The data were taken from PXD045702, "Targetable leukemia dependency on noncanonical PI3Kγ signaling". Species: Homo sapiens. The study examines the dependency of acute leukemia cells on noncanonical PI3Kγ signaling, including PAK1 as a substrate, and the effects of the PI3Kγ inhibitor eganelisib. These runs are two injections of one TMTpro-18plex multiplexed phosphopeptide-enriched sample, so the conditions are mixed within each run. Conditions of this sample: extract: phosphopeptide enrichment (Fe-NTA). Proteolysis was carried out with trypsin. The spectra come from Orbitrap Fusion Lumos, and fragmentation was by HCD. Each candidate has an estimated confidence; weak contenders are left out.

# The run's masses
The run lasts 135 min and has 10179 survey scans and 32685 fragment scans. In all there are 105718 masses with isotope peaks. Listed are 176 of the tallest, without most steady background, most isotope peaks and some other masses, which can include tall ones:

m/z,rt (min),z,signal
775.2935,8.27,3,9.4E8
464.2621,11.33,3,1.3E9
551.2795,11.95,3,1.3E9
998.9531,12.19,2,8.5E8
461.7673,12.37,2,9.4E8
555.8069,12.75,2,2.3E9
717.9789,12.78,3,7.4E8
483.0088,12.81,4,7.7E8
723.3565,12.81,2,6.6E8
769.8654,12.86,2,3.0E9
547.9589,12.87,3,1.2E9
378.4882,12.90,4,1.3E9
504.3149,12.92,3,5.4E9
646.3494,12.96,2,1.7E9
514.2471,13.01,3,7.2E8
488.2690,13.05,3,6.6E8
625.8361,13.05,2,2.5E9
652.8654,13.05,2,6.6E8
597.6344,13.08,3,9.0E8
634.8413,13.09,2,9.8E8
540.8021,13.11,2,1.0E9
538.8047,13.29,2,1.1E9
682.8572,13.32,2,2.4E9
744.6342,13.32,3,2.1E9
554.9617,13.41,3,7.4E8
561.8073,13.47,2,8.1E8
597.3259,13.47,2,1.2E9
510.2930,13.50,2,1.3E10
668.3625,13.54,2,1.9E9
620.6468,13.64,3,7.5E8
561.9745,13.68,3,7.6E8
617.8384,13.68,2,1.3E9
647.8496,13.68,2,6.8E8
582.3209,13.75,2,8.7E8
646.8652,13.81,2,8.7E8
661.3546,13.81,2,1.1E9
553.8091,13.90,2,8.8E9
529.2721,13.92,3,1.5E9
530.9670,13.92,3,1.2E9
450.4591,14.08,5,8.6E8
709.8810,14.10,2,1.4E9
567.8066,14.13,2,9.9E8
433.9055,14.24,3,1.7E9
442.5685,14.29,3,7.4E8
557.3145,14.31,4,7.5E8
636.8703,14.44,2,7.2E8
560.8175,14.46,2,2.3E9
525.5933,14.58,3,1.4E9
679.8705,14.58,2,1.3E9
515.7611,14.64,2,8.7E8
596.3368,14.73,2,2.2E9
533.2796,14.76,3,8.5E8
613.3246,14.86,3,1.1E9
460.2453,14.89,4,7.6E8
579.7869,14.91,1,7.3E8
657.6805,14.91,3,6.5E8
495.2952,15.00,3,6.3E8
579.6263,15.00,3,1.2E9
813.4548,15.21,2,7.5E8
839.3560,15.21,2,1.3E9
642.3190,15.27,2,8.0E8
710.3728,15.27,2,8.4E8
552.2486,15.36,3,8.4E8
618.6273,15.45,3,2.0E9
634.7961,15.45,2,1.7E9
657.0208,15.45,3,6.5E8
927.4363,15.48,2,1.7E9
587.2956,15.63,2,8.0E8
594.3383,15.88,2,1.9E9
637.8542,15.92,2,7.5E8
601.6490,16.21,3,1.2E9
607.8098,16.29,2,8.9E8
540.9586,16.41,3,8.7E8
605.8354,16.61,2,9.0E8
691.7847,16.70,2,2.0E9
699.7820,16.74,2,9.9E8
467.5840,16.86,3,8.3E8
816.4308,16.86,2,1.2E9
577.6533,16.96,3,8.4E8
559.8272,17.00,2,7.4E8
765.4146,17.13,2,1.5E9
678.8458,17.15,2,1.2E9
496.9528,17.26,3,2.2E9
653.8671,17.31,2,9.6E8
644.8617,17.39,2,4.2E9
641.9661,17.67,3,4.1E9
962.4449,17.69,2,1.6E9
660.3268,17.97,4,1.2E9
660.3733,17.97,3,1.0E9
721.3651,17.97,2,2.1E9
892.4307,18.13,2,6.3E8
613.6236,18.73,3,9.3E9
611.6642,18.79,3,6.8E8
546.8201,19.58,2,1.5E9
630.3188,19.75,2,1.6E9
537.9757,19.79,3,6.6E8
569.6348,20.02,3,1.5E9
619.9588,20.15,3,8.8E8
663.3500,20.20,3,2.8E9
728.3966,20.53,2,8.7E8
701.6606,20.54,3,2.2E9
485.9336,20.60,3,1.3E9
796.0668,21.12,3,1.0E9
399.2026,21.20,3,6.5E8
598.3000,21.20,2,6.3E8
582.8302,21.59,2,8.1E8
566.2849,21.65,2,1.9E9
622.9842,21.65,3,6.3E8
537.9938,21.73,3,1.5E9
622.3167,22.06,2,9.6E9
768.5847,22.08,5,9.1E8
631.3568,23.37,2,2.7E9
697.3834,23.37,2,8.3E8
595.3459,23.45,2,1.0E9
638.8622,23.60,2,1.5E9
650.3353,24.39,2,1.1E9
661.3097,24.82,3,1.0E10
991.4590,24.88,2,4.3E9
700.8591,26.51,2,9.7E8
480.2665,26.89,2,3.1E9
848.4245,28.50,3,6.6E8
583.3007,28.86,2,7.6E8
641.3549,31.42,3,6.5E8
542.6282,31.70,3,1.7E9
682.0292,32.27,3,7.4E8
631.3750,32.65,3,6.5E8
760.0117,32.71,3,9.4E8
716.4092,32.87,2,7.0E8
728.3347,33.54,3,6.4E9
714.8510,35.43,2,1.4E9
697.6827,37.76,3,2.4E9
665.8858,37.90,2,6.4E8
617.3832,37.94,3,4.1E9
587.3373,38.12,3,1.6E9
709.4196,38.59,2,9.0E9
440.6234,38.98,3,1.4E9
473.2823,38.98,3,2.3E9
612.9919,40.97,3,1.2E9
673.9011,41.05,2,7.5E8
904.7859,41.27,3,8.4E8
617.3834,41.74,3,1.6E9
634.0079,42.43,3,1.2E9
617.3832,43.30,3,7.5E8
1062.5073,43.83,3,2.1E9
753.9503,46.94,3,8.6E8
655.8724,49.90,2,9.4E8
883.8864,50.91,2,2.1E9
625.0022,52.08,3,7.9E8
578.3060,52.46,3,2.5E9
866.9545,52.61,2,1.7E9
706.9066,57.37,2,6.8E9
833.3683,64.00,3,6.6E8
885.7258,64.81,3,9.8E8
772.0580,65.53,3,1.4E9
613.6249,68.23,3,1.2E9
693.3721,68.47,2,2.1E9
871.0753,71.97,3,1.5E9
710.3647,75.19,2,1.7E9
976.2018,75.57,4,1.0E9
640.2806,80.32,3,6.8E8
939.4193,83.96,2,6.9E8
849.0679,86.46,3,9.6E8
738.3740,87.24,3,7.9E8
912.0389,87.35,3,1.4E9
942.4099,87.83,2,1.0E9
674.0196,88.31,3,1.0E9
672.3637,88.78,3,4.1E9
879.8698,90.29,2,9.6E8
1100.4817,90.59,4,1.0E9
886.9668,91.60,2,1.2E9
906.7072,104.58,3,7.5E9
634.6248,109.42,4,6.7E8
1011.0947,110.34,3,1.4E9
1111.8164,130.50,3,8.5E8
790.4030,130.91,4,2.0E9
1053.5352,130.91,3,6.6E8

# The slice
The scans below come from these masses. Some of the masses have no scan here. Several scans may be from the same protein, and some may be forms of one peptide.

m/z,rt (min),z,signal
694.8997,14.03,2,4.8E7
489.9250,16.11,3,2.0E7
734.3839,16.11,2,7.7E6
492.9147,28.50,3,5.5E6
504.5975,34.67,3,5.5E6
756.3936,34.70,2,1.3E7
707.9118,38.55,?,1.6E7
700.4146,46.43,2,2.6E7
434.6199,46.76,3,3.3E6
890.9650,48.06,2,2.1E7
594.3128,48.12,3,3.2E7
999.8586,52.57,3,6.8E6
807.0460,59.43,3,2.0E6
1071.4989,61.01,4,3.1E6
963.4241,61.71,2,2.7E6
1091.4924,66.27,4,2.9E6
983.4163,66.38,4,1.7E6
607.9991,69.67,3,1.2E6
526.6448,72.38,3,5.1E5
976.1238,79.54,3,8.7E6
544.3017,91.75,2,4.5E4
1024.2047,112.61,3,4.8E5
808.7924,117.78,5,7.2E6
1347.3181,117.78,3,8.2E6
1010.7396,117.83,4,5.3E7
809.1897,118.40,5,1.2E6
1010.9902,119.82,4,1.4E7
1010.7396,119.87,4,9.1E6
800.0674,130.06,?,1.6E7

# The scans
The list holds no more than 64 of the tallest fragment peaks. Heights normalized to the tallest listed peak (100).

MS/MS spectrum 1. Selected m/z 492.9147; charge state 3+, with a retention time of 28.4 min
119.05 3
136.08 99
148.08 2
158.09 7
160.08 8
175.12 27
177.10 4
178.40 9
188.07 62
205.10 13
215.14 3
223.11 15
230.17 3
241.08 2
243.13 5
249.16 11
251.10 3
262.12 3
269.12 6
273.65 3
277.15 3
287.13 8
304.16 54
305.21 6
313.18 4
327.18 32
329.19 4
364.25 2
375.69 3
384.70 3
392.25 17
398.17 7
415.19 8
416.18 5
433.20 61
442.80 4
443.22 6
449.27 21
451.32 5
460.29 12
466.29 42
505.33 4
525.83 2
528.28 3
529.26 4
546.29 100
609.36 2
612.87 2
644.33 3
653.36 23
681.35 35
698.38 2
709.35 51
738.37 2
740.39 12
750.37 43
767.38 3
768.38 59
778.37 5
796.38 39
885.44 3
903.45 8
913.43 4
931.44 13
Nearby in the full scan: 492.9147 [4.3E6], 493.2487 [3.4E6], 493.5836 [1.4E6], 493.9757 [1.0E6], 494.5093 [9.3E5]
Candidate: [TMTpro]-SGS[Dehydrated]YSYLEER
How sure: 0.85
Protein: Protein phosphatase 1 regulatory subunit 12A (PPP1R12A, O14974)
Peak assignments: 136.08: Y immonium, 158.09: y1-NH3, 175.12: y1, 215.14: internal-LE-CO, 223.11: internal-YS-CO, 243.13: internal-LE, 249.16: internal-YL-CO, 251.10: internal-YS, 273.65: y4(2+), 277.15: internal-YL, 287.13: y2-NH3, 304.16: y2, 305.21: intact tag, 364.25: a1, 392.25: b1, 415.19: y3-H2O, 416.18: y3-NH3, 433.20: y3, 449.27: b2, 528.28: y4-H2O, 529.26: y4-NH3, 546.29: y4, 653.36: a4, 681.35: b4, 709.35: y5, 740.39: a5, 750.37: b5-H2O, 768.38: b5, 778.37: y6-H2O, 796.38: y6, 903.45: a6, 913.43: b6-H2O, 931.44: b6

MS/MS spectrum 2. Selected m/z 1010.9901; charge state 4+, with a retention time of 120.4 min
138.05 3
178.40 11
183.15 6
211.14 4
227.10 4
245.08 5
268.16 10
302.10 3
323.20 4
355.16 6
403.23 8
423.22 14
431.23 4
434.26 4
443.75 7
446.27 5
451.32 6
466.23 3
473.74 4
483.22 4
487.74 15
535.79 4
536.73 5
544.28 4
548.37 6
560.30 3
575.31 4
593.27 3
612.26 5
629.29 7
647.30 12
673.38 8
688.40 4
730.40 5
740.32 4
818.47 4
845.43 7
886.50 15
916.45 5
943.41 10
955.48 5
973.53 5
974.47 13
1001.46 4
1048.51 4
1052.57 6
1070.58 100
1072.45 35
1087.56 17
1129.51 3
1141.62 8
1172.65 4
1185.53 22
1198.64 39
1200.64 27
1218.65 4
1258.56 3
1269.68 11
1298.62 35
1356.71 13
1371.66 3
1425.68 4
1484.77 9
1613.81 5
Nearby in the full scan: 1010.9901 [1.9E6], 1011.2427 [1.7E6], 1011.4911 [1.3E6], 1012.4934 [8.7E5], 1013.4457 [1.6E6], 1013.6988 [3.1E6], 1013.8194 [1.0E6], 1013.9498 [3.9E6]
Candidate: [TMTpro]-EGS[Phospho]LGDELLPLGYSEPEQQEGASAGAPSPTLELASR with an M+1 precursor
How sure: 0.99
Protein: BTB/POZ domain-containing protein KCTD12 (KCTD12, Q96CX2)
Peak assignments: 183.15: internal-LP-CO, 211.14: internal-LP, 227.10: internal-EP, 245.08: internal-DE, 268.16: internal-PLG, 302.10: internal-GDE, 355.16: internal-PEQ, 431.23: internal-PLGY, 434.26: b1, 443.75: y8(2+), 446.27: y4, 483.22: internal-PEQQ, 535.79: y10(2+), 560.30: b3-H3PO4, 575.31: y5, 612.26: internal-PEQQE, 647.30: internal-PLGYSE, 673.38: b4-H3PO4, 688.40: y6, 730.40: b5-H3PO4, 845.43: b6-H3PO4, 886.50: y8, 943.41: b6, 973.53: y9, 974.47: b7-H3PO4, 1048.51: y21(2+), 1052.57: y10-H2O, 1070.58: y10, 1072.45: b7, 1087.56: b8-H3PO4, 1141.62: y11, 1185.53: b8, 1198.64: y12, 1200.64: b9-H3PO4, 1269.68: y13, 1298.62: b9, 1356.71: y14, 1371.66: y27(2+), 1484.77: y16, 1613.81: y17

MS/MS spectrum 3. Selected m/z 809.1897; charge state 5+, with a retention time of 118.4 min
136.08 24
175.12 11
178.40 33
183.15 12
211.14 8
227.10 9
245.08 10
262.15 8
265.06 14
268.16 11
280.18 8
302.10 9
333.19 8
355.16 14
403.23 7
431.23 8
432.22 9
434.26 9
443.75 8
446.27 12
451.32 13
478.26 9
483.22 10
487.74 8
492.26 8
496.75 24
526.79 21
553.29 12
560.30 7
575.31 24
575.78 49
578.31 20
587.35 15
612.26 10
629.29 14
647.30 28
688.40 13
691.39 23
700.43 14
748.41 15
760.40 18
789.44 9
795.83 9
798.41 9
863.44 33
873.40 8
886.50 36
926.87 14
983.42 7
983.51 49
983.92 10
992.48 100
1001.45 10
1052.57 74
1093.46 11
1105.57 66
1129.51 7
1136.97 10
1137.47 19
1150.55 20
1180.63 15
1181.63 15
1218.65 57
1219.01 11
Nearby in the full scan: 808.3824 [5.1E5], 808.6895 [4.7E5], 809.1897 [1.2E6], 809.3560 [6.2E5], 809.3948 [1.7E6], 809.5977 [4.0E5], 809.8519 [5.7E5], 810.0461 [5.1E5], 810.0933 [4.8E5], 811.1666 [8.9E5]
Candidate: [TMTpro]-EGSLGDELLPLGYSEPEQQ[Deamidated]EGASAGAPS[Phospho]PTLELASR with an M+1 precursor
How sure: 0.40
Other candidates: [TMTpro]-EGSLGDELLPLGYSEPEQ[Deamidated]QEGASAGAPS[Phospho]PTLELASR with an M+1 precursor (0.35); [TMTpro]-EGSLGDELLPLGYSEPEQQEGASAGAPS[Phospho]PTLELASR with an M+2 precursor (0.15)
Protein: BTB/POZ domain-containing protein KCTD12 (KCTD12, Q96CX2)
Peak assignments (first sequence): 136.08: Y immonium, 175.12: y1, 183.15: internal-LP-CO, 211.14: internal-LP, 227.10: internal-EP, 245.08: internal-DE, 262.15: y2, 265.06: internal-PS[Phospho], 268.16: internal-PLG, 302.10: internal-GDE, 333.19: y3, 355.16: internal-PEQ, 431.23: internal-PLGY, 434.26: b1, 443.75: y8(2+), 446.27: y4, 478.26: y9-H3PO4(2+), 526.79: y10-H3PO4(2+), 560.30: b3-H2O, 575.31: y5, 575.78: y10(2+), 578.31: b3, 647.30: internal-PLGYSE, 688.40: y6, 691.39: b4, 748.41: b5, 789.44: y7, 798.41: y17-H3PO4(2+), 863.44: b6, 886.50: y8, 992.48: b7, 1052.57: y10-H3PO4, 1105.57: b8, 1150.55: y10, 1180.63: y12-H3PO4, 1181.63: y12-H3PO4 M+1, 1218.65: b9

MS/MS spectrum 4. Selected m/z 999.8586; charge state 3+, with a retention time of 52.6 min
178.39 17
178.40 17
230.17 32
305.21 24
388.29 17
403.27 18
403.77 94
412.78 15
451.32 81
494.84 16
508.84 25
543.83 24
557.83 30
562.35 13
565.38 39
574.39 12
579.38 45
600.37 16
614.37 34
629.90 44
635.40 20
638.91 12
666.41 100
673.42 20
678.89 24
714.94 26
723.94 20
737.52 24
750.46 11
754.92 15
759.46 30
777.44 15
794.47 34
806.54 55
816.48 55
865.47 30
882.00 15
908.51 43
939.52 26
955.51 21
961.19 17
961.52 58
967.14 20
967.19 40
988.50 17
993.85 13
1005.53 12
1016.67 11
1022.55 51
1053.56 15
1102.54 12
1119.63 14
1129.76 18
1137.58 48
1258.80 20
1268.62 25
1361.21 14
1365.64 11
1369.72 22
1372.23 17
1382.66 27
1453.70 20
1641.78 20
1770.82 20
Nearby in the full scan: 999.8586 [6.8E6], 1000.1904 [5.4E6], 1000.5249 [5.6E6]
Candidate: [TMTpro]-K[TMTpro]S[Phospho]PLIESTANMDNNQSQK[TMTpro]
How sure: 0.99
Protein: Protein phosphatase 1 regulatory subunit 12A (PPP1R12A, O14974)
Peak assignments: 305.21: intact tag, 403.77: b2-H3PO4(2+), 451.32: y1, 508.84: b4-H3PO4(2+), 557.83: b4(2+), 562.35: y2-NH3, 565.38: b5-H3PO4(2+), 579.38: y2, 614.37: b5(2+), 629.90: b6-H3PO4(2+), 666.41: y3, 673.42: b7-H3PO4(2+), 678.89: b6(2+), 723.94: b8-H3PO4(2+), 737.52: b1, 759.46: b9-H3PO4(2+), 777.44: y4-NH3, 794.47: y4, 806.54: b2-H3PO4, 816.48: b10-H3PO4(2+), 865.47: b10(2+), 882.00: b11-H3PO4(2+), 908.51: y5, 939.52: b12-H3PO4(2+), 967.19: prec-H3PO4(3+), 988.50: b12(2+), 993.85: prec-H2O(3+), 1005.53: y6-NH3, 1016.67: b4-H3PO4, 1022.55: y6, 1053.56: b14-H3PO4(2+), 1102.54: b14(2+), 1129.76: b5-H3PO4, 1137.58: y7, 1258.80: b6-H3PO4, 1268.62: y8, 1365.64: y9-NH3, 1382.66: y9, 1453.70: y10, 1641.78: y12, 1770.82: y13

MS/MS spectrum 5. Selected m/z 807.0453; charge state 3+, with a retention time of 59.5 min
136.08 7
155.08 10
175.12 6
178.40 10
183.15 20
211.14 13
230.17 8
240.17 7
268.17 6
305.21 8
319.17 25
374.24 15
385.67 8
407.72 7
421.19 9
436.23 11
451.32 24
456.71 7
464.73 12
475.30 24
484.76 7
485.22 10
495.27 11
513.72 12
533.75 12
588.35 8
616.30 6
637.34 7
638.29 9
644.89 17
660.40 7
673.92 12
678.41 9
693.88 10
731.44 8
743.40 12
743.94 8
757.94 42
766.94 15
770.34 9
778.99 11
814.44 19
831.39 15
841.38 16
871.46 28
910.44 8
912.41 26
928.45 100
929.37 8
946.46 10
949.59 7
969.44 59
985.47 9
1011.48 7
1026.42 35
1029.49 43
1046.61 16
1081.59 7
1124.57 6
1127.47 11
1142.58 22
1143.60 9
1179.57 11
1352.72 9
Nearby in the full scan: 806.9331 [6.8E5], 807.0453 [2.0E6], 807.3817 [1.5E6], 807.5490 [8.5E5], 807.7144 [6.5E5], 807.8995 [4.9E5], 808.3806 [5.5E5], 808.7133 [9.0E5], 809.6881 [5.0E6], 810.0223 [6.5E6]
Candidate: [TMTpro]-S[Phospho]PSGGAAGPLLTPSQS[Phospho]LDGSR
How sure: 0.90
Protein: BTB/POZ domain-containing protein KCTD12 (KCTD12, Q96CX2)
Peak assignments: 155.08: internal-GP, 175.12: y1, 183.15: internal-PL-CO, 211.14: internal-PL, 268.17: internal-GPL, 305.21: intact tag, 319.17: y3, 464.73: y9-H3PO4(2+), 513.72: y9(2+), 616.30: y6-H3PO4, 638.29: b3-H2O, 743.40: b6-H3PO4, 770.34: b5, 814.44: b7-H3PO4, 831.39: y8-H3PO4, 841.38: b6, 871.46: b8-H3PO4, 912.41: b7, 928.45: y9-H3PO4, 929.37: y8, 969.44: b8, 1026.42: y9, 1029.49: y10-H3PO4, 1081.59: b10-H3PO4, 1127.47: y10, 1142.58: y11-H3PO4, 1179.57: b10, 1352.72: y13-H3PO4

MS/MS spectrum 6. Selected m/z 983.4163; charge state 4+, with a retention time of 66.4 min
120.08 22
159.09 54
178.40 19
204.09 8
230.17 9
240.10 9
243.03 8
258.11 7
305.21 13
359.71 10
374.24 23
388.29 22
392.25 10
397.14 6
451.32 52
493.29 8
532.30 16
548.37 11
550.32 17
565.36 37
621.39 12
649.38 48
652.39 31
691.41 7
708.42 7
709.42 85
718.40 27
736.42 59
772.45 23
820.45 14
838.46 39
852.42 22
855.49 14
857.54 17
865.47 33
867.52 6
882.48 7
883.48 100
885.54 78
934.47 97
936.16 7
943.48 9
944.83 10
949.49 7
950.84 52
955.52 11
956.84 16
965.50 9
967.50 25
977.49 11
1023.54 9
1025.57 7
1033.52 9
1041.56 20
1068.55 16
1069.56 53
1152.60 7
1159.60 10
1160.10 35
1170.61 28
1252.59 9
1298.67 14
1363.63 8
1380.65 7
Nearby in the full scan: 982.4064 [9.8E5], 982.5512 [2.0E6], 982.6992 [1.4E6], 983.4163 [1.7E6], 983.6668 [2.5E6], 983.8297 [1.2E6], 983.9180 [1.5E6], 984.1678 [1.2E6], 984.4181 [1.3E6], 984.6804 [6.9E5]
Candidate: [TMTpro]-STGVSFWTQDS[Phospho]DENEQEQQS[Phospho]DTEEGSNK[TMTpro]
How sure: 0.98
Protein: Protein phosphatase 1 regulatory subunit 12A (PPP1R12A, O14974)
Peak assignments: 120.08: F immonium, 159.09: W immonium, 240.10: internal-EQ-H2O, 258.11: internal-EQ, 305.21: intact tag, 392.25: b1, 451.32: y1, 493.29: b2, 532.30: b3-H2O, 550.32: b3, 565.36: y2, 621.39: a4, 649.38: b4, 652.39: y3, 691.41: y4-H2O, 708.42: a5, 709.42: y4, 718.40: b5-H2O, 736.42: b5, 820.45: y5-H2O, 838.46: y5, 855.49: a6, 865.47: b6-H2O, 883.48: b6, 949.49: y6-H2O, 967.50: y6, 1041.56: a7, 1068.55: y7, 1069.56: b7, 1152.60: b8-H2O, 1170.61: b8, 1252.59: y9-H3PO4, 1298.67: b9, 1380.65: y10-H3PO4

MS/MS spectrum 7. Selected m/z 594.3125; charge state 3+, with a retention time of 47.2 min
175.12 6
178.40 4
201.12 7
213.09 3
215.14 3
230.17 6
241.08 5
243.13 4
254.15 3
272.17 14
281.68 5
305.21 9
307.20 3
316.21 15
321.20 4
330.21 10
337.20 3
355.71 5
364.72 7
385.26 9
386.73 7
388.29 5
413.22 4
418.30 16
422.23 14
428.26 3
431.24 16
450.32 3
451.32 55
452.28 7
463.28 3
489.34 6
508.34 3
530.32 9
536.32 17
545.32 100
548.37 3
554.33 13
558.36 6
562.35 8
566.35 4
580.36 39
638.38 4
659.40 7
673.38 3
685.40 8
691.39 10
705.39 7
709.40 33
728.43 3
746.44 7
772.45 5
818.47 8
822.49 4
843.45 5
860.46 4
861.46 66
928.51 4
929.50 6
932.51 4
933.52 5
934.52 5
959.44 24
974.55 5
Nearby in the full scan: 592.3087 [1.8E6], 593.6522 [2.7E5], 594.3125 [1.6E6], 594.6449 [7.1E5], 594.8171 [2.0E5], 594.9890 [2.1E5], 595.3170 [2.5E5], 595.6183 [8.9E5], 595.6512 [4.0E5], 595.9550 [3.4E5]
Candidate: [TMTpro]-LAS[Phospho]TSDIEEK[TMTpro]
How sure: 0.85
Other candidates: [TMTpro]-LAST[Phospho]SDIEEK[TMTpro] (0.10)
Protein: Protein phosphatase 1 regulatory subunit 12A (PPP1R12A, O14974)
Peak assignments (first sequence): 215.14: internal-IE-CO, 243.13: internal-IE, 281.68: y2-H2O(2+), 305.21: intact tag, 418.30: b1, 451.32: y1, 489.34: b2, 558.36: b3-H3PO4, 562.35: y2-H2O, 580.36: y2, 659.40: b4-H3PO4, 691.39: y3-H2O, 709.40: y3, 746.44: b5-H3PO4, 822.49: y4, 861.46: b6-H3PO4, 959.44: b6, 974.55: b7-H3PO4

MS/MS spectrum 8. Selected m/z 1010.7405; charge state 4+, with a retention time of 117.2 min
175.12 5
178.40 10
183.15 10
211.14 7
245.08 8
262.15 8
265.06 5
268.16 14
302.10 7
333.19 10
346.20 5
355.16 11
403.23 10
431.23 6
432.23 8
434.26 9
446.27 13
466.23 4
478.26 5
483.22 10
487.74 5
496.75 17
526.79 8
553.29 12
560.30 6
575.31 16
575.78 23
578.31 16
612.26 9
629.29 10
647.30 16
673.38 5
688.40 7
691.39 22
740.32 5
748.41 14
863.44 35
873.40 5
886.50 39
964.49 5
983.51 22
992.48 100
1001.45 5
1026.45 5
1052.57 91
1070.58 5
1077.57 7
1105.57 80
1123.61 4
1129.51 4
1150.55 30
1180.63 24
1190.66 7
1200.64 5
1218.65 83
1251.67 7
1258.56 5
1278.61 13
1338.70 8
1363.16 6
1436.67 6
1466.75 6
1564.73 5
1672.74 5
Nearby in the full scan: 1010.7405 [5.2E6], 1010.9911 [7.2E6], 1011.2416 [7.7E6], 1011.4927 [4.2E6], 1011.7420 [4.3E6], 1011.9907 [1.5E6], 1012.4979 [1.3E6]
Candidate: [TMTpro]-EGSLGDELLPLGYSEPEQQEGASAGAPS[Phospho]PTLELASR
How sure: 0.99
Protein: BTB/POZ domain-containing protein KCTD12 (KCTD12, Q96CX2)
Peak assignments: 175.12: y1, 183.15: internal-LP-CO, 211.14: internal-LP, 245.08: internal-DE, 262.15: y2, 265.06: internal-PS[Phospho], 268.16: internal-PLG, 302.10: internal-GDE, 333.19: y3, 355.16: internal-PEQ, 431.23: internal-PLGY, 434.26: b1, 446.27: y4, 478.26: y9-H3PO4(2+), 483.22: internal-PEQQ, 526.79: y10-H3PO4(2+), 560.30: b3-H2O, 575.31: y5, 575.78: y10(2+), 578.31: b3, 612.26: internal-PEQQE, 647.30: internal-PLGYSE, 673.38: b4-H2O, 688.40: y6, 691.39: b4, 748.41: b5, 863.44: b6, 886.50: y8, 964.49: a7, 992.48: b7, 1052.57: y10-H3PO4, 1077.57: a8, 1105.57: b8, 1123.61: y11-H3PO4, 1150.55: y10, 1180.63: y12-H3PO4, 1190.66: a9, 1200.64: b9-H2O, 1218.65: b9, 1251.67: y13-H3PO4, 1278.61: y12, 1338.70: y14-H3PO4, 1436.67: y14, 1466.75: y16-H3PO4, 1564.73: y16

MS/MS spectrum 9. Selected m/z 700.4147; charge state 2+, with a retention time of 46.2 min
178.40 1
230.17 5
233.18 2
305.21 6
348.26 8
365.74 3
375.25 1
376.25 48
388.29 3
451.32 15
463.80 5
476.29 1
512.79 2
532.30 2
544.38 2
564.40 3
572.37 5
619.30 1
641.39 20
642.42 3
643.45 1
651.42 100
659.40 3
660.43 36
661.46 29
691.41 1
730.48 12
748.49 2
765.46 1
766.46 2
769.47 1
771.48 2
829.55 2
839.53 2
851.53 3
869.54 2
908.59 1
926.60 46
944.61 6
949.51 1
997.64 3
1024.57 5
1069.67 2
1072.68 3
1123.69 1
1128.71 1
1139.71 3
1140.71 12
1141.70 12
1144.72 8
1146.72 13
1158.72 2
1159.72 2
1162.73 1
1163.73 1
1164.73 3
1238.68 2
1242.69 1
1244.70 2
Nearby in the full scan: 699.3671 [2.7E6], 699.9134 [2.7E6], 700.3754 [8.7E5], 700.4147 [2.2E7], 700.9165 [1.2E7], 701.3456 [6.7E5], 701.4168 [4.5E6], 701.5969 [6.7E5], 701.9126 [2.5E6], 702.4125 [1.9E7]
Candidate: [TMTpro]-APVS[Phospho]PLK[TMTpro]
How sure: 0.99
Protein: Ribosomal protein S6 kinase beta-2 (RPS6KB2, Q9UBS0)
Peak assignments: 305.21: intact tag, 348.26: a1, 365.74: y4-H3PO4(2+), 376.25: b1, 451.32: y1, 463.80: y6-H3PO4(2+), 512.79: y6(2+), 544.38: a3, 564.40: y2, 572.37: b3, 641.39: b4-H3PO4, 643.45: y3-H2O, 651.42: prec-H3PO4(2+), 661.46: y3, 691.41: prec-H2O(2+), 730.48: y4-H3PO4, 829.55: y5-H3PO4, 851.53: b6-H3PO4, 926.60: y6-H3PO4, 949.51: b6, 1024.57: y6

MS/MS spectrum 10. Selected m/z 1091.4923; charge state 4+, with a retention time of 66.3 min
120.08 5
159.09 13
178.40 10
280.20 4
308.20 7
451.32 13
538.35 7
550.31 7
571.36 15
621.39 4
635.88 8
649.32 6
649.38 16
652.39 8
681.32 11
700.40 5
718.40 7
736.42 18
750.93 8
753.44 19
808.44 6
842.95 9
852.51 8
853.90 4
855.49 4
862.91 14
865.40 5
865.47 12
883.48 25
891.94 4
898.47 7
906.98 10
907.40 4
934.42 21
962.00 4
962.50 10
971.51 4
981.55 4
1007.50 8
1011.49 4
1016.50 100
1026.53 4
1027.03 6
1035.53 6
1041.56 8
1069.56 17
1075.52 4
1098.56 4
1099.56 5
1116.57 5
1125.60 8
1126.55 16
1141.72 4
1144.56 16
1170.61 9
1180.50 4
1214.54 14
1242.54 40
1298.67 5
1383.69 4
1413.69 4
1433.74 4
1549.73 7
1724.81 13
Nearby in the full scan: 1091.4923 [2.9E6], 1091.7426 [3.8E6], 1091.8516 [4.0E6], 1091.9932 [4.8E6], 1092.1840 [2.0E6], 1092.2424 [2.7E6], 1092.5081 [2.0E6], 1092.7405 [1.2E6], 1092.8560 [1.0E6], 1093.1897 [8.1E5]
Against scan 6, this peptide measures about 432.30 Da heavier. Shared peaks include that scan's b3, b4, b5, b6, b7, b8, b9 and y1. Shifted by that mass: scan 6's y4 to 1141.72 (y5 here).
Candidate: [TMTpro]-STGVSFWTQDS[Phospho]DENEQEQQS[Phospho]DTEEGSNK[TMTpro]K[TMTpro]
How sure: 0.98
Protein: Protein phosphatase 1 regulatory subunit 12A (PPP1R12A, O14974)
Peak assignments: 120.08: F immonium, 159.09: W immonium, 451.32: y1, 550.31: b3, 571.36: y5(2+), 621.39: a4, 635.88: y6(2+), 649.38: b4, 700.40: y7(2+), 718.40: b5-H2O, 736.42: b5, 750.93: y8(2+), 808.44: y9(2+), 842.95: y10-H3PO4(2+), 855.49: a6, 865.47: b6-H2O, 883.48: b6, 891.94: y10(2+), 906.98: y11-H3PO4(2+), 1011.49: y12-NH3(2+), 1035.53: y13-H3PO4(2+), 1041.56: a7, 1069.56: b7, 1075.52: y13-H2O(2+), 1099.56: y14-H3PO4(2+), 1141.72: y5, 1170.61: b8, 1298.67: b9, 1413.69: b10

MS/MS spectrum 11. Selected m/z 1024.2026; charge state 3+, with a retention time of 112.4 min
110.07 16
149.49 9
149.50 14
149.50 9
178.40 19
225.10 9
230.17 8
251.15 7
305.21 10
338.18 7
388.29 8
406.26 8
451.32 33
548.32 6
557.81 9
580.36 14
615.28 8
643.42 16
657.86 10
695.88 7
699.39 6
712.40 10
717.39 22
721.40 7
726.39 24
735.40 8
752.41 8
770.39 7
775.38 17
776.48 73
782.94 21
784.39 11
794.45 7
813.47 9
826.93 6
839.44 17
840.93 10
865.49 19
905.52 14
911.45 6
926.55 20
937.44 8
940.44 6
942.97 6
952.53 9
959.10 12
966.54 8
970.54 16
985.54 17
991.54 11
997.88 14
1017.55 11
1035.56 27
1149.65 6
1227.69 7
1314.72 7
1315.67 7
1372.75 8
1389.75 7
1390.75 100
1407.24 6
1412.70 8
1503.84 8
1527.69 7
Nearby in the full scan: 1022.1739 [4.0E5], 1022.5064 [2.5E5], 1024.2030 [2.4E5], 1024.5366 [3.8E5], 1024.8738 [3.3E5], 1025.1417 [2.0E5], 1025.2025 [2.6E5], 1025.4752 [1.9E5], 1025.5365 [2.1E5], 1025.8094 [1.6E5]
Candidate: [TMTpro]-TLTSSATS[Phospho]PISHLPGSLMEPVEK[TMTpro]
How sure: 0.95
Protein: FAST kinase domain-containing protein 4 (TBRG4, Q969Z0)
Peak assignments: 110.07: H immonium, 225.10: internal-SH, 251.15: internal-HL, 305.21: intact tag, 338.18: internal-ISH, 406.26: b1, 451.32: y1, 548.32: internal-PISHL, 580.36: y2, 615.28: internal-PGSLME, 695.88: y10(2+), 735.40: b12-H3PO4(2+), 775.38: b12-H2O(2+), 776.48: y4, 784.39: b12(2+), 794.45: b5, 840.93: b13(2+), 865.49: b6, 905.52: y5, 966.54: b7, 991.54: prec-H3PO4(3+), 1035.56: b8-H3PO4, 1149.65: y7, 1372.75: y10-H2O, 1390.75: y10, 1412.70: b11-H2O, 1503.84: y11

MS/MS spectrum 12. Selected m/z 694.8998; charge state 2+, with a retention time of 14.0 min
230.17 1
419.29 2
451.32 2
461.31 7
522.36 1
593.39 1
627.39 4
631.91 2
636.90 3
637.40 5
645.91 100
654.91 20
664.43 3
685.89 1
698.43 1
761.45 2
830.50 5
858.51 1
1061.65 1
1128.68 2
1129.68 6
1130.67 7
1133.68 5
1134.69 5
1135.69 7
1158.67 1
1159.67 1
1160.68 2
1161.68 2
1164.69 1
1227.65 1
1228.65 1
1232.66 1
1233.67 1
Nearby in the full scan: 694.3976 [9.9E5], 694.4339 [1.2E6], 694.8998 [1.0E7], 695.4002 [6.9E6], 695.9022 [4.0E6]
Candidate: [TMTpro]-RPS[Phospho]AAAK[TMTpro]
How sure: 0.90
Protein: Integrator complex subunit 1 (INTS1, Q8N201)
Peak assignments: 451.32: y1, 461.31: b1, 522.36: y2, 593.39: y3, 627.39: b3-H3PO4, 645.91: prec-H3PO4(2+), 664.43: y4, 685.89: prec-H2O(2+), 698.43: b4-H3PO4, 830.50: y6-H3PO4

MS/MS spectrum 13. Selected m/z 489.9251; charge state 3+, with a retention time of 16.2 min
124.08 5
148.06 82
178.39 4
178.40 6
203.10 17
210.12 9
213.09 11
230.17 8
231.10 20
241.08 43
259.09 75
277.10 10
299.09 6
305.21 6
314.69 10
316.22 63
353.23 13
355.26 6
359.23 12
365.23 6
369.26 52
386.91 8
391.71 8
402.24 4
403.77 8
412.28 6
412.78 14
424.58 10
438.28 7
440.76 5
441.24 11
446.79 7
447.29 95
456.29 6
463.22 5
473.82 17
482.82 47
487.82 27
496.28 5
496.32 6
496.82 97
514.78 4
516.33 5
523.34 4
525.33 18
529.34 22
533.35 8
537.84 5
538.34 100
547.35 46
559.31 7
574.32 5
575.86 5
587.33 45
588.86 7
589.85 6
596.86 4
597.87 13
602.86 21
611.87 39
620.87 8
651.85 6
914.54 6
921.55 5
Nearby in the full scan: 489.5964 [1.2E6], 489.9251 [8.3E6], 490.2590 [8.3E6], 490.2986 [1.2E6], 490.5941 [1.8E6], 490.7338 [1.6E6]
Candidate: [TMTpro]-K[TMTpro]SS[Phospho]VTEE
How sure: 0.90
Other candidates: [TMTpro]-K[TMTpro]S[Phospho]SVTEE (0.05)
Protein: E3 UFM1-protein ligase 1 (UFL1, O94874)
Peak assignments (first sequence): 148.06: y1, 203.10: internal-TE-CO, 213.09: internal-TE-H2O, 231.10: internal-TE, 259.09: y2-H2O, 277.10: y2, 305.21: intact tag, 369.26: b1(2+), 403.77: b2-H2O(2+), 412.78: b2(2+), 447.29: b3-H3PO4(2+), 496.28: b3(2+), 496.82: b4-H3PO4(2+), 547.35: b5-H3PO4(2+), 587.33: b5-H2O(2+), 611.87: b6-H3PO4(2+), 651.85: b6-H2O(2+)

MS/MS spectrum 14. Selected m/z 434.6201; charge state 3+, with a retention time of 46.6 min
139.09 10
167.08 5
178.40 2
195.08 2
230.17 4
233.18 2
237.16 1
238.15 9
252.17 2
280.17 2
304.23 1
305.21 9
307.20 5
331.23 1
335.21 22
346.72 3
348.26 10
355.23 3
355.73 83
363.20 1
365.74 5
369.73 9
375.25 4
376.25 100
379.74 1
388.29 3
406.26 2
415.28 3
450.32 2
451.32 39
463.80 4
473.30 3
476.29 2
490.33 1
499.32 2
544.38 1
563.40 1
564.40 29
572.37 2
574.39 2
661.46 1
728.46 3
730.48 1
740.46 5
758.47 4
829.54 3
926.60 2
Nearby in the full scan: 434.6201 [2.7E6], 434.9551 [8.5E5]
Compared with scan 9, this peptide measures about 97.98 Da lighter. The peaks in common include scan 9's b1, b3, y1, y2 and y3. Moved by the same mass, divided by the ion's charge: scan 9's y6 to 926.60, y6(2+) to 463.80.
Candidate: [TMTpro]-APVS[Dehydrated]PLK[TMTpro]
How sure: 0.90
Protein: Ribosomal protein S6 kinase beta-2 (RPS6KB2, Q9UBS0)
Peak assignments: 139.09: internal-S[Dehydrated]P-CO, 167.08: internal-S[Dehydrated]P, 280.17: internal-S[Dehydrated]PL, 305.21: intact tag, 331.23: y3(2+), 348.26: a1, 363.20: internal-PVS[Dehydrated]P, 365.74: y4(2+), 376.25: b1, 415.28: y5(2+), 451.32: y1, 463.80: y6(2+), 473.30: b2, 476.29: internal-PVS[Dehydrated]PL, 544.38: a3, 564.40: y2, 572.37: b3, 661.46: y3, 730.48: y4, 829.54: y5, 926.60: y6

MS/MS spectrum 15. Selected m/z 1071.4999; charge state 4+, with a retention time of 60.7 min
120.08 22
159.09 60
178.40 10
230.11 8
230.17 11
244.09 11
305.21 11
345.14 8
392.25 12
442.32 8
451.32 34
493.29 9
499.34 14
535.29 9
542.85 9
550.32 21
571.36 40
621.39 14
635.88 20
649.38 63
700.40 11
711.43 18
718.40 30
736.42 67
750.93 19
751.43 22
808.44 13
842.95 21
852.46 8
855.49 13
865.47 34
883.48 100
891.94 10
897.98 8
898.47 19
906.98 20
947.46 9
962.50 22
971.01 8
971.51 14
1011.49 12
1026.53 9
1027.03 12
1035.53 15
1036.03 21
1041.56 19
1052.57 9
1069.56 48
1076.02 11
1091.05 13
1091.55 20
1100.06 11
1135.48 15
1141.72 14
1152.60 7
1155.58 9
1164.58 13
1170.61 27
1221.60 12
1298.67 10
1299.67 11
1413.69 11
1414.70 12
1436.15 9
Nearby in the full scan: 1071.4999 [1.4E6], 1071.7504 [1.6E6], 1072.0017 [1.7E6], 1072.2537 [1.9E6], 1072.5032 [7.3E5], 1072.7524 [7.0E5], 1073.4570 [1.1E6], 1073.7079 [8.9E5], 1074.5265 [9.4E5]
Compared with scan 10, the neutral mass is about 79.97 Da lighter. Recurring here: that scan's y1, y5, y5(2+), y6(2+), y7(2+), y8(2+), y9(2+) and y10(2+).
Candidate: [TMTpro]-STGVSFWTQDSDENEQEQQS[Phospho]DTEEGSNK[TMTpro]K[TMTpro]
How sure: 0.98
Protein: Protein phosphatase 1 regulatory subunit 12A (PPP1R12A, O14974)
Peak assignments: 120.08: F immonium, 159.09: W immonium, 230.11: internal-TQ, 244.09: internal-QD, 305.21: intact tag, 345.14: internal-TQD, 392.25: b1, 442.32: y2(2+), 451.32: y1, 493.29: b2, 499.34: y3(2+), 542.85: y4(2+), 550.32: b3, 571.36: y5(2+), 621.39: a4, 635.88: y6(2+), 649.38: b4, 700.40: y7(2+), 718.40: b5-H2O, 736.42: b5, 750.93: y8(2+), 751.43: y8(2+) M+1, 808.44: y9(2+), 842.95: y10-H3PO4(2+), 855.49: a6, 865.47: b6-H2O, 883.48: b6, 891.94: y10(2+), 906.98: y11-H3PO4(2+), 947.46: y11-NH3(2+), 971.01: y12-H3PO4(2+), 971.51: y12-H3PO4(2+) M+1, 1011.49: y12-NH3(2+), 1035.53: y13-H3PO4(2+), 1036.03: y13-H3PO4(2+) M+1, 1041.56: a7, 1069.56: b7, 1076.02: y13-NH3(2+), 1141.72: y5, 1152.60: b8-H2O, 1170.61: b8, 1298.67: b9, 1299.67: b9 M+1, 1413.69: b10, 1414.70: b10 M+1

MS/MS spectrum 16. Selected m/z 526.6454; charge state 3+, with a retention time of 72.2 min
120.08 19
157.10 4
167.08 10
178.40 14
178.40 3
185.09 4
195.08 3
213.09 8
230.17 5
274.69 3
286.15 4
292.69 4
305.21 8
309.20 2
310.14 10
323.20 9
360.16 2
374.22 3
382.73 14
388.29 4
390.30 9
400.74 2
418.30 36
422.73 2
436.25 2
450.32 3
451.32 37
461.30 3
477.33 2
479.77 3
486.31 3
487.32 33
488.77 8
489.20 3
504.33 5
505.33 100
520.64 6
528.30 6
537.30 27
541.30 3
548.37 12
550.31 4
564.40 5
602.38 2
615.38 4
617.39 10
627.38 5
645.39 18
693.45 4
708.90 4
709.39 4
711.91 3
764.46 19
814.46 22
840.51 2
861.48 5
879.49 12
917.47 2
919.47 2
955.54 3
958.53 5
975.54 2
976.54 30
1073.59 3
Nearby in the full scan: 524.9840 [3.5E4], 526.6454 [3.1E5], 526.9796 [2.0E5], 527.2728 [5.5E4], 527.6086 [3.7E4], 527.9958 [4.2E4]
Candidate: [TMTpro]-ISPK[TMTpro]EEE[Dehydrated]R
How sure: 0.45
Other candidates: [TMTpro]-ISPK[TMTpro]E[Dehydrated]EER (0.15); [TMTpro]-ISPK[TMTpro]EE[Dehydrated]ER (0.15)
Protein: Protein phosphatase 1 regulatory subunit 12A (PPP1R12A, O14974), if the peptide is right
Peak assignments (first sequence): 157.10: internal-SP-CO, 167.08: internal-SP-H2O, 185.09: internal-SP, 286.15: y2, 305.21: intact tag, 390.30: a1, 418.30: b1, 477.33: a2, 479.77: y5-H2O(2+), 487.32: b2-H2O, 488.77: y5(2+), 505.33: b2, 520.64: prec-H2O(3+), 528.30: y6-H2O(2+), 537.30: y6(2+), 602.38: b3, 617.39: internal-SPK[TMTpro], 958.53: y5-H2O, 976.54: y5, 1073.59: y6

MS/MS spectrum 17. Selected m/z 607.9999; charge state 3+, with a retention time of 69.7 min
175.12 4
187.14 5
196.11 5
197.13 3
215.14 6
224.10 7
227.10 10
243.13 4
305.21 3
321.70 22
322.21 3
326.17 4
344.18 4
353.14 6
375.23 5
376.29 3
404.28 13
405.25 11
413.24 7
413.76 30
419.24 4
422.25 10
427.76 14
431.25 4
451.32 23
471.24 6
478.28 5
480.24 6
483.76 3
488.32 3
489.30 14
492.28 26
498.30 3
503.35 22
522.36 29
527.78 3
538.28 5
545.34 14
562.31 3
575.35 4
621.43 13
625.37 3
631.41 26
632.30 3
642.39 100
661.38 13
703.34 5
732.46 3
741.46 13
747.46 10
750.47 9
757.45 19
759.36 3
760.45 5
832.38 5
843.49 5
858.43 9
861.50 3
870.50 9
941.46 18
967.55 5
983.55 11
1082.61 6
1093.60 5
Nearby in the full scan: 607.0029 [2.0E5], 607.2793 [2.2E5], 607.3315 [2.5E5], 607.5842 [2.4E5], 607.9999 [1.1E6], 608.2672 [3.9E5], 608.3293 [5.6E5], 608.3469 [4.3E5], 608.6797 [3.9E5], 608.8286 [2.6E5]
Candidate: [TMTpro]-VVQGS[Phospho]PEVPGITVR
How sure: 0.99
Protein: Integrator complex subunit 1 (INTS1, Q8N201)
Peak assignments: 175.12: y1, 187.14: internal-IT-CO, 197.13: internal-VP, 215.14: internal-IT, 227.10: internal-PE, 305.21: intact tag, 321.70: y6(2+), 326.17: internal-PEV, 375.23: y3, 376.29: a1, 404.28: b1, 480.24: internal-PEVPG, 488.32: y4, 503.35: b2, 545.34: y5, 625.37: y6-NH3, 631.41: b3, 642.39: y6, 741.46: y7, 757.45: b5-H3PO4, 870.50: y8, 967.55: y9, 983.55: b7-H3PO4, 1082.61: b8-H3PO4, 1093.60: y11-H3PO4

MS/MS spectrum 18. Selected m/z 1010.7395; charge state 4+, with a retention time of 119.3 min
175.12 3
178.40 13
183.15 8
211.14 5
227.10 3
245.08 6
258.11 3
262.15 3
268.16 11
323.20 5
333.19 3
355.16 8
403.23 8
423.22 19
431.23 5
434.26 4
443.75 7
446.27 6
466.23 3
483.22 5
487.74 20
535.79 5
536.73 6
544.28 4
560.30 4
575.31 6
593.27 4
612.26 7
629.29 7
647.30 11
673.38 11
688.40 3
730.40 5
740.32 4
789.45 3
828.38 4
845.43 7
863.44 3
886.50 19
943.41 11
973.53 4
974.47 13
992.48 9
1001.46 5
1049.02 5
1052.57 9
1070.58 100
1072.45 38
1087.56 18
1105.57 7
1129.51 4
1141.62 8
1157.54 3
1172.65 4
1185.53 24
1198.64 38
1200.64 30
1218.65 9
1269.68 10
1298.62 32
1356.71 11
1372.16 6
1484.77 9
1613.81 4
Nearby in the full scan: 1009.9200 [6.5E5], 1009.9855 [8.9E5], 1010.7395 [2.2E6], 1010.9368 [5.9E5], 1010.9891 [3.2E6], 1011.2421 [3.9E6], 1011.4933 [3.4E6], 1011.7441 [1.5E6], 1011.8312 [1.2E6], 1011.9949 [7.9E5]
Same precursor as scan 8, but 2 min later. A modification may sit on another residue here, which would move the fragments between the two sites. The peaks in common include that scan's b1, y1, y2, y3, y4, y5, y6 and y8.
Candidate: [TMTpro]-EGS[Phospho]LGDELLPLGYSEPEQQEGASAGAPSPTLELASR
How sure: 0.99
Protein: BTB/POZ domain-containing protein KCTD12 (KCTD12, Q96CX2)
Peak assignments: 175.12: y1, 183.15: internal-LP-CO, 211.14: internal-LP, 227.10: internal-EP, 245.08: internal-DE, 258.11: internal-EQ, 262.15: y2, 268.16: internal-PLG, 333.19: y3, 355.16: internal-PEQ, 431.23: internal-PLGY, 434.26: b1, 443.75: y8(2+), 446.27: y4, 483.22: internal-PEQQ, 535.79: y10(2+), 560.30: b3-H3PO4, 575.31: y5, 612.26: internal-PEQQE, 647.30: internal-PLGYSE, 673.38: b4-H3PO4, 688.40: y6, 730.40: b5-H3PO4, 789.45: y7, 828.38: b5, 845.43: b6-H3PO4, 886.50: y8, 943.41: b6, 973.53: y9, 974.47: b7-H3PO4, 1052.57: y10-H2O, 1070.58: y10, 1072.45: b7, 1087.56: b8-H3PO4, 1141.62: y11, 1157.54: a8, 1185.53: b8, 1198.64: y12, 1200.64: b9-H3PO4, 1269.68: y13, 1298.62: b9, 1356.71: y14, 1484.77: y16, 1613.81: y17

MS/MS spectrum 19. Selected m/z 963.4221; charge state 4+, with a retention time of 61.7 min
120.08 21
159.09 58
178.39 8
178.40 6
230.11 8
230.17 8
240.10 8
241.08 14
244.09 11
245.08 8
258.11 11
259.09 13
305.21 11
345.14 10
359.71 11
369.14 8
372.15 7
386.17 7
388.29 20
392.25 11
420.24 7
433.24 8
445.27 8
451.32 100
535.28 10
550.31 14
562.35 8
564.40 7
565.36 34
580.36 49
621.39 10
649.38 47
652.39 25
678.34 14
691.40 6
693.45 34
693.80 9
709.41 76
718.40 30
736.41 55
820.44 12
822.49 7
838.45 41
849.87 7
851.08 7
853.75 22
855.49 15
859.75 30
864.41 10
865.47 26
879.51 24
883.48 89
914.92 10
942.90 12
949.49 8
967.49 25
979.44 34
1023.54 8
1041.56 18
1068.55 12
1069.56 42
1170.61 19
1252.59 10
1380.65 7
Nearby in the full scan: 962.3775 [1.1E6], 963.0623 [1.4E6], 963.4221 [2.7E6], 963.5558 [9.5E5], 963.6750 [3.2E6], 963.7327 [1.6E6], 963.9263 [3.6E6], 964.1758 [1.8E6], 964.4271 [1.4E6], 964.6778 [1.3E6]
Compared with scan 6, the neutral mass is about 79.98 Da lighter. The peaks in common include that scan's b8, y1, y2, y3, y4, y5, y6 and y7.
Candidate: [TMTpro]-STGVSFWTQDSDENEQEQQS[Phospho]DTEEGSNK[TMTpro]
How sure: 0.85
Other candidates: [TMTpro]-STGVSFWTQDS[Phospho]DENEQEQQSDTEEGSNK[TMTpro] (0.15)
Protein: Protein phosphatase 1 regulatory subunit 12A (PPP1R12A, O14974)
Peak assignments (first sequence): 120.08: F immonium, 159.09: W immonium, 230.11: internal-TQ, 240.10: internal-EQ-H2O, 241.08: internal-EE-H2O, 244.09: internal-QD, 245.08: internal-DE, 258.11: internal-EQ, 259.09: internal-EE, 305.21: intact tag, 345.14: internal-TQD, 372.15: internal-NEQ, 386.17: internal-QEQ, 392.25: b1, 451.32: y1, 550.31: b3, 565.36: y2, 621.39: a4, 649.38: b4, 652.39: y3, 691.40: y4-H2O, 709.41: y4, 718.40: b5-H2O, 736.41: b5, 820.44: y5-H2O, 838.45: y5, 855.49: a6, 865.47: b6-H2O, 883.48: b6, 949.49: y6-H2O, 967.49: y6, 1041.56: a7, 1068.55: y7, 1069.56: b7, 1170.61: b8, 1252.59: y9-H3PO4, 1380.65: y10-H3PO4

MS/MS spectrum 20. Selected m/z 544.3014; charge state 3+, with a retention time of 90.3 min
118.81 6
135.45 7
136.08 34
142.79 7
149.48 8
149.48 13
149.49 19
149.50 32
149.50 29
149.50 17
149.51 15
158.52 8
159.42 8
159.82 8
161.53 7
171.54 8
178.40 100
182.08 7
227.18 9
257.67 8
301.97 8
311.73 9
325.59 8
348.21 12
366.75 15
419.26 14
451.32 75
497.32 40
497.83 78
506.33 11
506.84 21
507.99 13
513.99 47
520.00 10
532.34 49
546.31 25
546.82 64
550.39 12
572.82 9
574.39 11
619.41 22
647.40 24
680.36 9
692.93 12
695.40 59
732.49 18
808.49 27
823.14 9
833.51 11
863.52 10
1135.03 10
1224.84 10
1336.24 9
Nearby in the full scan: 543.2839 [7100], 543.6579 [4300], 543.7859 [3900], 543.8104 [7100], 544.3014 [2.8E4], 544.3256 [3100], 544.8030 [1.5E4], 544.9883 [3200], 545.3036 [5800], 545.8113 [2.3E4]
Candidate: unidentified

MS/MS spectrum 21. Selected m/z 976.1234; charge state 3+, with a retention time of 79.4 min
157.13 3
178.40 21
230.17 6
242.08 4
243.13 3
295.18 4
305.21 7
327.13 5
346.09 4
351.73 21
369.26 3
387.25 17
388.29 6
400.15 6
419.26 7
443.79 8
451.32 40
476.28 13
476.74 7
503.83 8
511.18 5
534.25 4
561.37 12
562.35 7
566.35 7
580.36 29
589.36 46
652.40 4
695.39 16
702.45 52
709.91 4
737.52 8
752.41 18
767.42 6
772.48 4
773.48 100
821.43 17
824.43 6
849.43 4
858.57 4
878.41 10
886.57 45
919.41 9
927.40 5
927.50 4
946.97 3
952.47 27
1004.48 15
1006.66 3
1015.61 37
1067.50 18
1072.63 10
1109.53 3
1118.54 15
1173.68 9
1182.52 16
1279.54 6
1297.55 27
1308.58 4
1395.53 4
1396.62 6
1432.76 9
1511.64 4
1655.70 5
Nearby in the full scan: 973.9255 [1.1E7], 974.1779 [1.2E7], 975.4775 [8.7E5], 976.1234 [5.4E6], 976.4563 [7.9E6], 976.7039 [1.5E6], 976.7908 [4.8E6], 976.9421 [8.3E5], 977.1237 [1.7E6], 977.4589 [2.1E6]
Candidate: [TMTpro]-NGILAIEGTGSDVDDDMS[Phospho]GDEK[TMTpro]
How sure: 0.99
Protein: Ubiquitin carboxyl-terminal hydrolase 9X (USP9X, Q93008)
Peak assignments: 243.13: internal-IE, 305.21: intact tag, 346.09: internal-DDD, 419.26: b1, 451.32: y1, 476.28: b2, 476.74: y6-H3PO4(2+), 534.25: y7-H3PO4(2+), 561.37: a3, 562.35: y2-H2O, 580.36: y2, 589.36: b3, 695.39: y3, 702.45: b4, 752.41: y4, 773.48: b5, 821.43: y5-H3PO4, 858.57: a6, 886.57: b6, 919.41: y5, 952.47: y6-H3PO4, 1015.61: b7, 1067.50: y7-H3PO4, 1072.63: b8, 1173.68: b9, 1182.52: y8-H3PO4, 1297.55: y9-H3PO4, 1395.53: y9, 1396.62: y10-H3PO4, 1432.76: b12, 1511.64: y11-H3PO4, 1655.70: y13-H3PO4

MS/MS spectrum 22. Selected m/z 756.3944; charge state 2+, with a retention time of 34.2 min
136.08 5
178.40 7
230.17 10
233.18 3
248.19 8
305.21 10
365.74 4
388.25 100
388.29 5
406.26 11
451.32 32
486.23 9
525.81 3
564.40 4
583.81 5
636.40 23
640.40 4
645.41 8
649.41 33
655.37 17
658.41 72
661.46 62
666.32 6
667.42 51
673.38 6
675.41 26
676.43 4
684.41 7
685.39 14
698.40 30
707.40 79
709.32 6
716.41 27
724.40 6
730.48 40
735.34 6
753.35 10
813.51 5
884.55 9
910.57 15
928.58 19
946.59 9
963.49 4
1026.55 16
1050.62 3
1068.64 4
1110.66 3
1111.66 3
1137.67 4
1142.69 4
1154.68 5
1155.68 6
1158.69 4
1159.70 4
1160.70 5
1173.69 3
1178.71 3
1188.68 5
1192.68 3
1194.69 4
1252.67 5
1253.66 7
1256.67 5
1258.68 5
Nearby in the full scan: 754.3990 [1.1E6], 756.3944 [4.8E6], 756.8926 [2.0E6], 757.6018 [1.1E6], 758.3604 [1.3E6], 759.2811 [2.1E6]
Candidate: [TMTpro]-T[Phospho]PTS[Phospho]PLK[TMTpro]
How sure: 0.98
Protein: Protein phosphatase 1 regulatory subunit 12A (PPP1R12A, O14974) (or a close relative)
Peak assignments: 305.21: intact tag, 365.74: y4-H3PO4(2+), 451.32: y1, 486.23: b1, 564.40: y2, 661.46: y3, 666.32: b3-H2O, 707.40: prec-H3PO4(2+), 730.48: y4-H3PO4, 753.35: b4-H3PO4, 928.58: y6-H3PO4, 963.49: b6-H3PO4, 1026.55: y6

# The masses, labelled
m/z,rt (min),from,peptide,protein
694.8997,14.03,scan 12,[TMTpro]-RPS[Phospho]AAAK[TMTpro],INTS1
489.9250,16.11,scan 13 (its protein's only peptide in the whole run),[TMTpro]-K[TMTpro]SS[Phospho]VTEE (site uncertain),UFL1 (rests on one peptide)
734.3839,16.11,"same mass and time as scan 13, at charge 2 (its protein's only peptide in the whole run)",[TMTpro]-K[TMTpro]SS[Phospho]VTEE (site uncertain),UFL1 (rests on one peptide)
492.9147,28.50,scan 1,[TMTpro]-SGS[Dehydrated]YSYLEER,PPP1R12A
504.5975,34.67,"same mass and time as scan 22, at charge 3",[TMTpro]-T[Phospho]PTS[Phospho]PLK[TMTpro],PPP1R12A (or a close relative)
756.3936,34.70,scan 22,[TMTpro]-T[Phospho]PTS[Phospho]PLK[TMTpro],PPP1R12A (or a close relative)
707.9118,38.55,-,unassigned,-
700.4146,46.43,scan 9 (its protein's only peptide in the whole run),[TMTpro]-APVS[Phospho]PLK[TMTpro],RPS6KB2 (rests on one peptide)
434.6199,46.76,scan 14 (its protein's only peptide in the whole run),[TMTpro]-APVS[Dehydrated]PLK[TMTpro],RPS6KB2 (rests on one peptide)
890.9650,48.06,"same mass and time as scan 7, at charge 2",[TMTpro]-LAS[Phospho]TSDIEEK[TMTpro] (site uncertain),PPP1R12A
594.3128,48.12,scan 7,[TMTpro]-LAS[Phospho]TSDIEEK[TMTpro] (site uncertain),PPP1R12A
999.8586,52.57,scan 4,[TMTpro]-K[TMTpro]S[Phospho]PLIESTANMDNNQSQK[TMTpro],PPP1R12A
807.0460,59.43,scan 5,[TMTpro]-S[Phospho]PSGGAAGPLLTPSQS[Phospho]LDGSR,KCTD12
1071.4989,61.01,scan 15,[TMTpro]-STGVSFWTQDSDENEQEQQS[Phospho]DTEEGSNK[TMTpro]K[TMTpro],PPP1R12A
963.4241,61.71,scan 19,[TMTpro]-STGVSFWTQDSDENEQEQQS[Phospho]DTEEGSNK[TMTpro] (site uncertain),PPP1R12A
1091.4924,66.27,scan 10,[TMTpro]-STGVSFWTQDS[Phospho]DENEQEQQS[Phospho]DTEEGSNK[TMTpro]K[TMTpro],PPP1R12A
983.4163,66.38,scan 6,[TMTpro]-STGVSFWTQDS[Phospho]DENEQEQQS[Phospho]DTEEGSNK[TMTpro],PPP1R12A
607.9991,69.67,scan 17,[TMTpro]-VVQGS[Phospho]PEVPGITVR,INTS1
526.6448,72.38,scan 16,[TMTpro]-ISPK[TMTpro]EEE[Dehydrated]R (only a guess),"PPP1R12A, if the peptide is right"
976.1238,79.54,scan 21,[TMTpro]-NGILAIEGTGSDVDDDMS[Phospho]GDEK[TMTpro],USP9X
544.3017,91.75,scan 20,unassigned,-
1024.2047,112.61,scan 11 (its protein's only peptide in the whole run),[TMTpro]-TLTSSATS[Phospho]PISHLPGSLMEPVEK[TMTpro],TBRG4 (rests on one peptide)
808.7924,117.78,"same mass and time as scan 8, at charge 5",[TMTpro]-EGSLGDELLPLGYSEPEQQEGASAGAPS[Phospho]PTLELASR,KCTD12
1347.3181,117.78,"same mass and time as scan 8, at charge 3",[TMTpro]-EGSLGDELLPLGYSEPEQQEGASAGAPS[Phospho]PTLELASR,KCTD12
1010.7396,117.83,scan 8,[TMTpro]-EGSLGDELLPLGYSEPEQQEGASAGAPS[Phospho]PTLELASR,KCTD12
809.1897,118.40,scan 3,[TMTpro]-EGSLGDELLPLGYSEPEQQ[Deamidated]EGASAGAPS[Phospho]PTLELASR with an M+1 precursor (uncertain),KCTD12
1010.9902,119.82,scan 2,[TMTpro]-EGS[Phospho]LGDELLPLGYSEPEQQEGASAGAPSPTLELASR with an M+1 precursor,KCTD12
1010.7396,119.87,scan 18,[TMTpro]-EGS[Phospho]LGDELLPLGYSEPEQQEGASAGAPSPTLELASR,KCTD12
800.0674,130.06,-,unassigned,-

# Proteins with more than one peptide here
- Scans 1, 4, 6, 7, 10, 15, 19 and 22: 6 peptides of Protein phosphatase 1 regulatory subunit 12A (PPP1R12A, O14974). These scans cover residues 298-315, 406-412, 505-514, 852-880 and 908-917 of its 1030 residues. 1 of the peptides could also come from a close relative. Scan 16 may belong here too.
- Scans 2, 3, 5, 8 and 18: 2 peptides of BTB/POZ domain-containing protein KCTD12 (KCTD12, Q96CX2). These scans cover residues 149-205 of its 325 residues.
- Scans 12 and 17: 2 peptides of Integrator complex subunit 1 (INTS1, Q8N201). These scans cover residues 11-17 and 1391-1404 of its 2190 residues.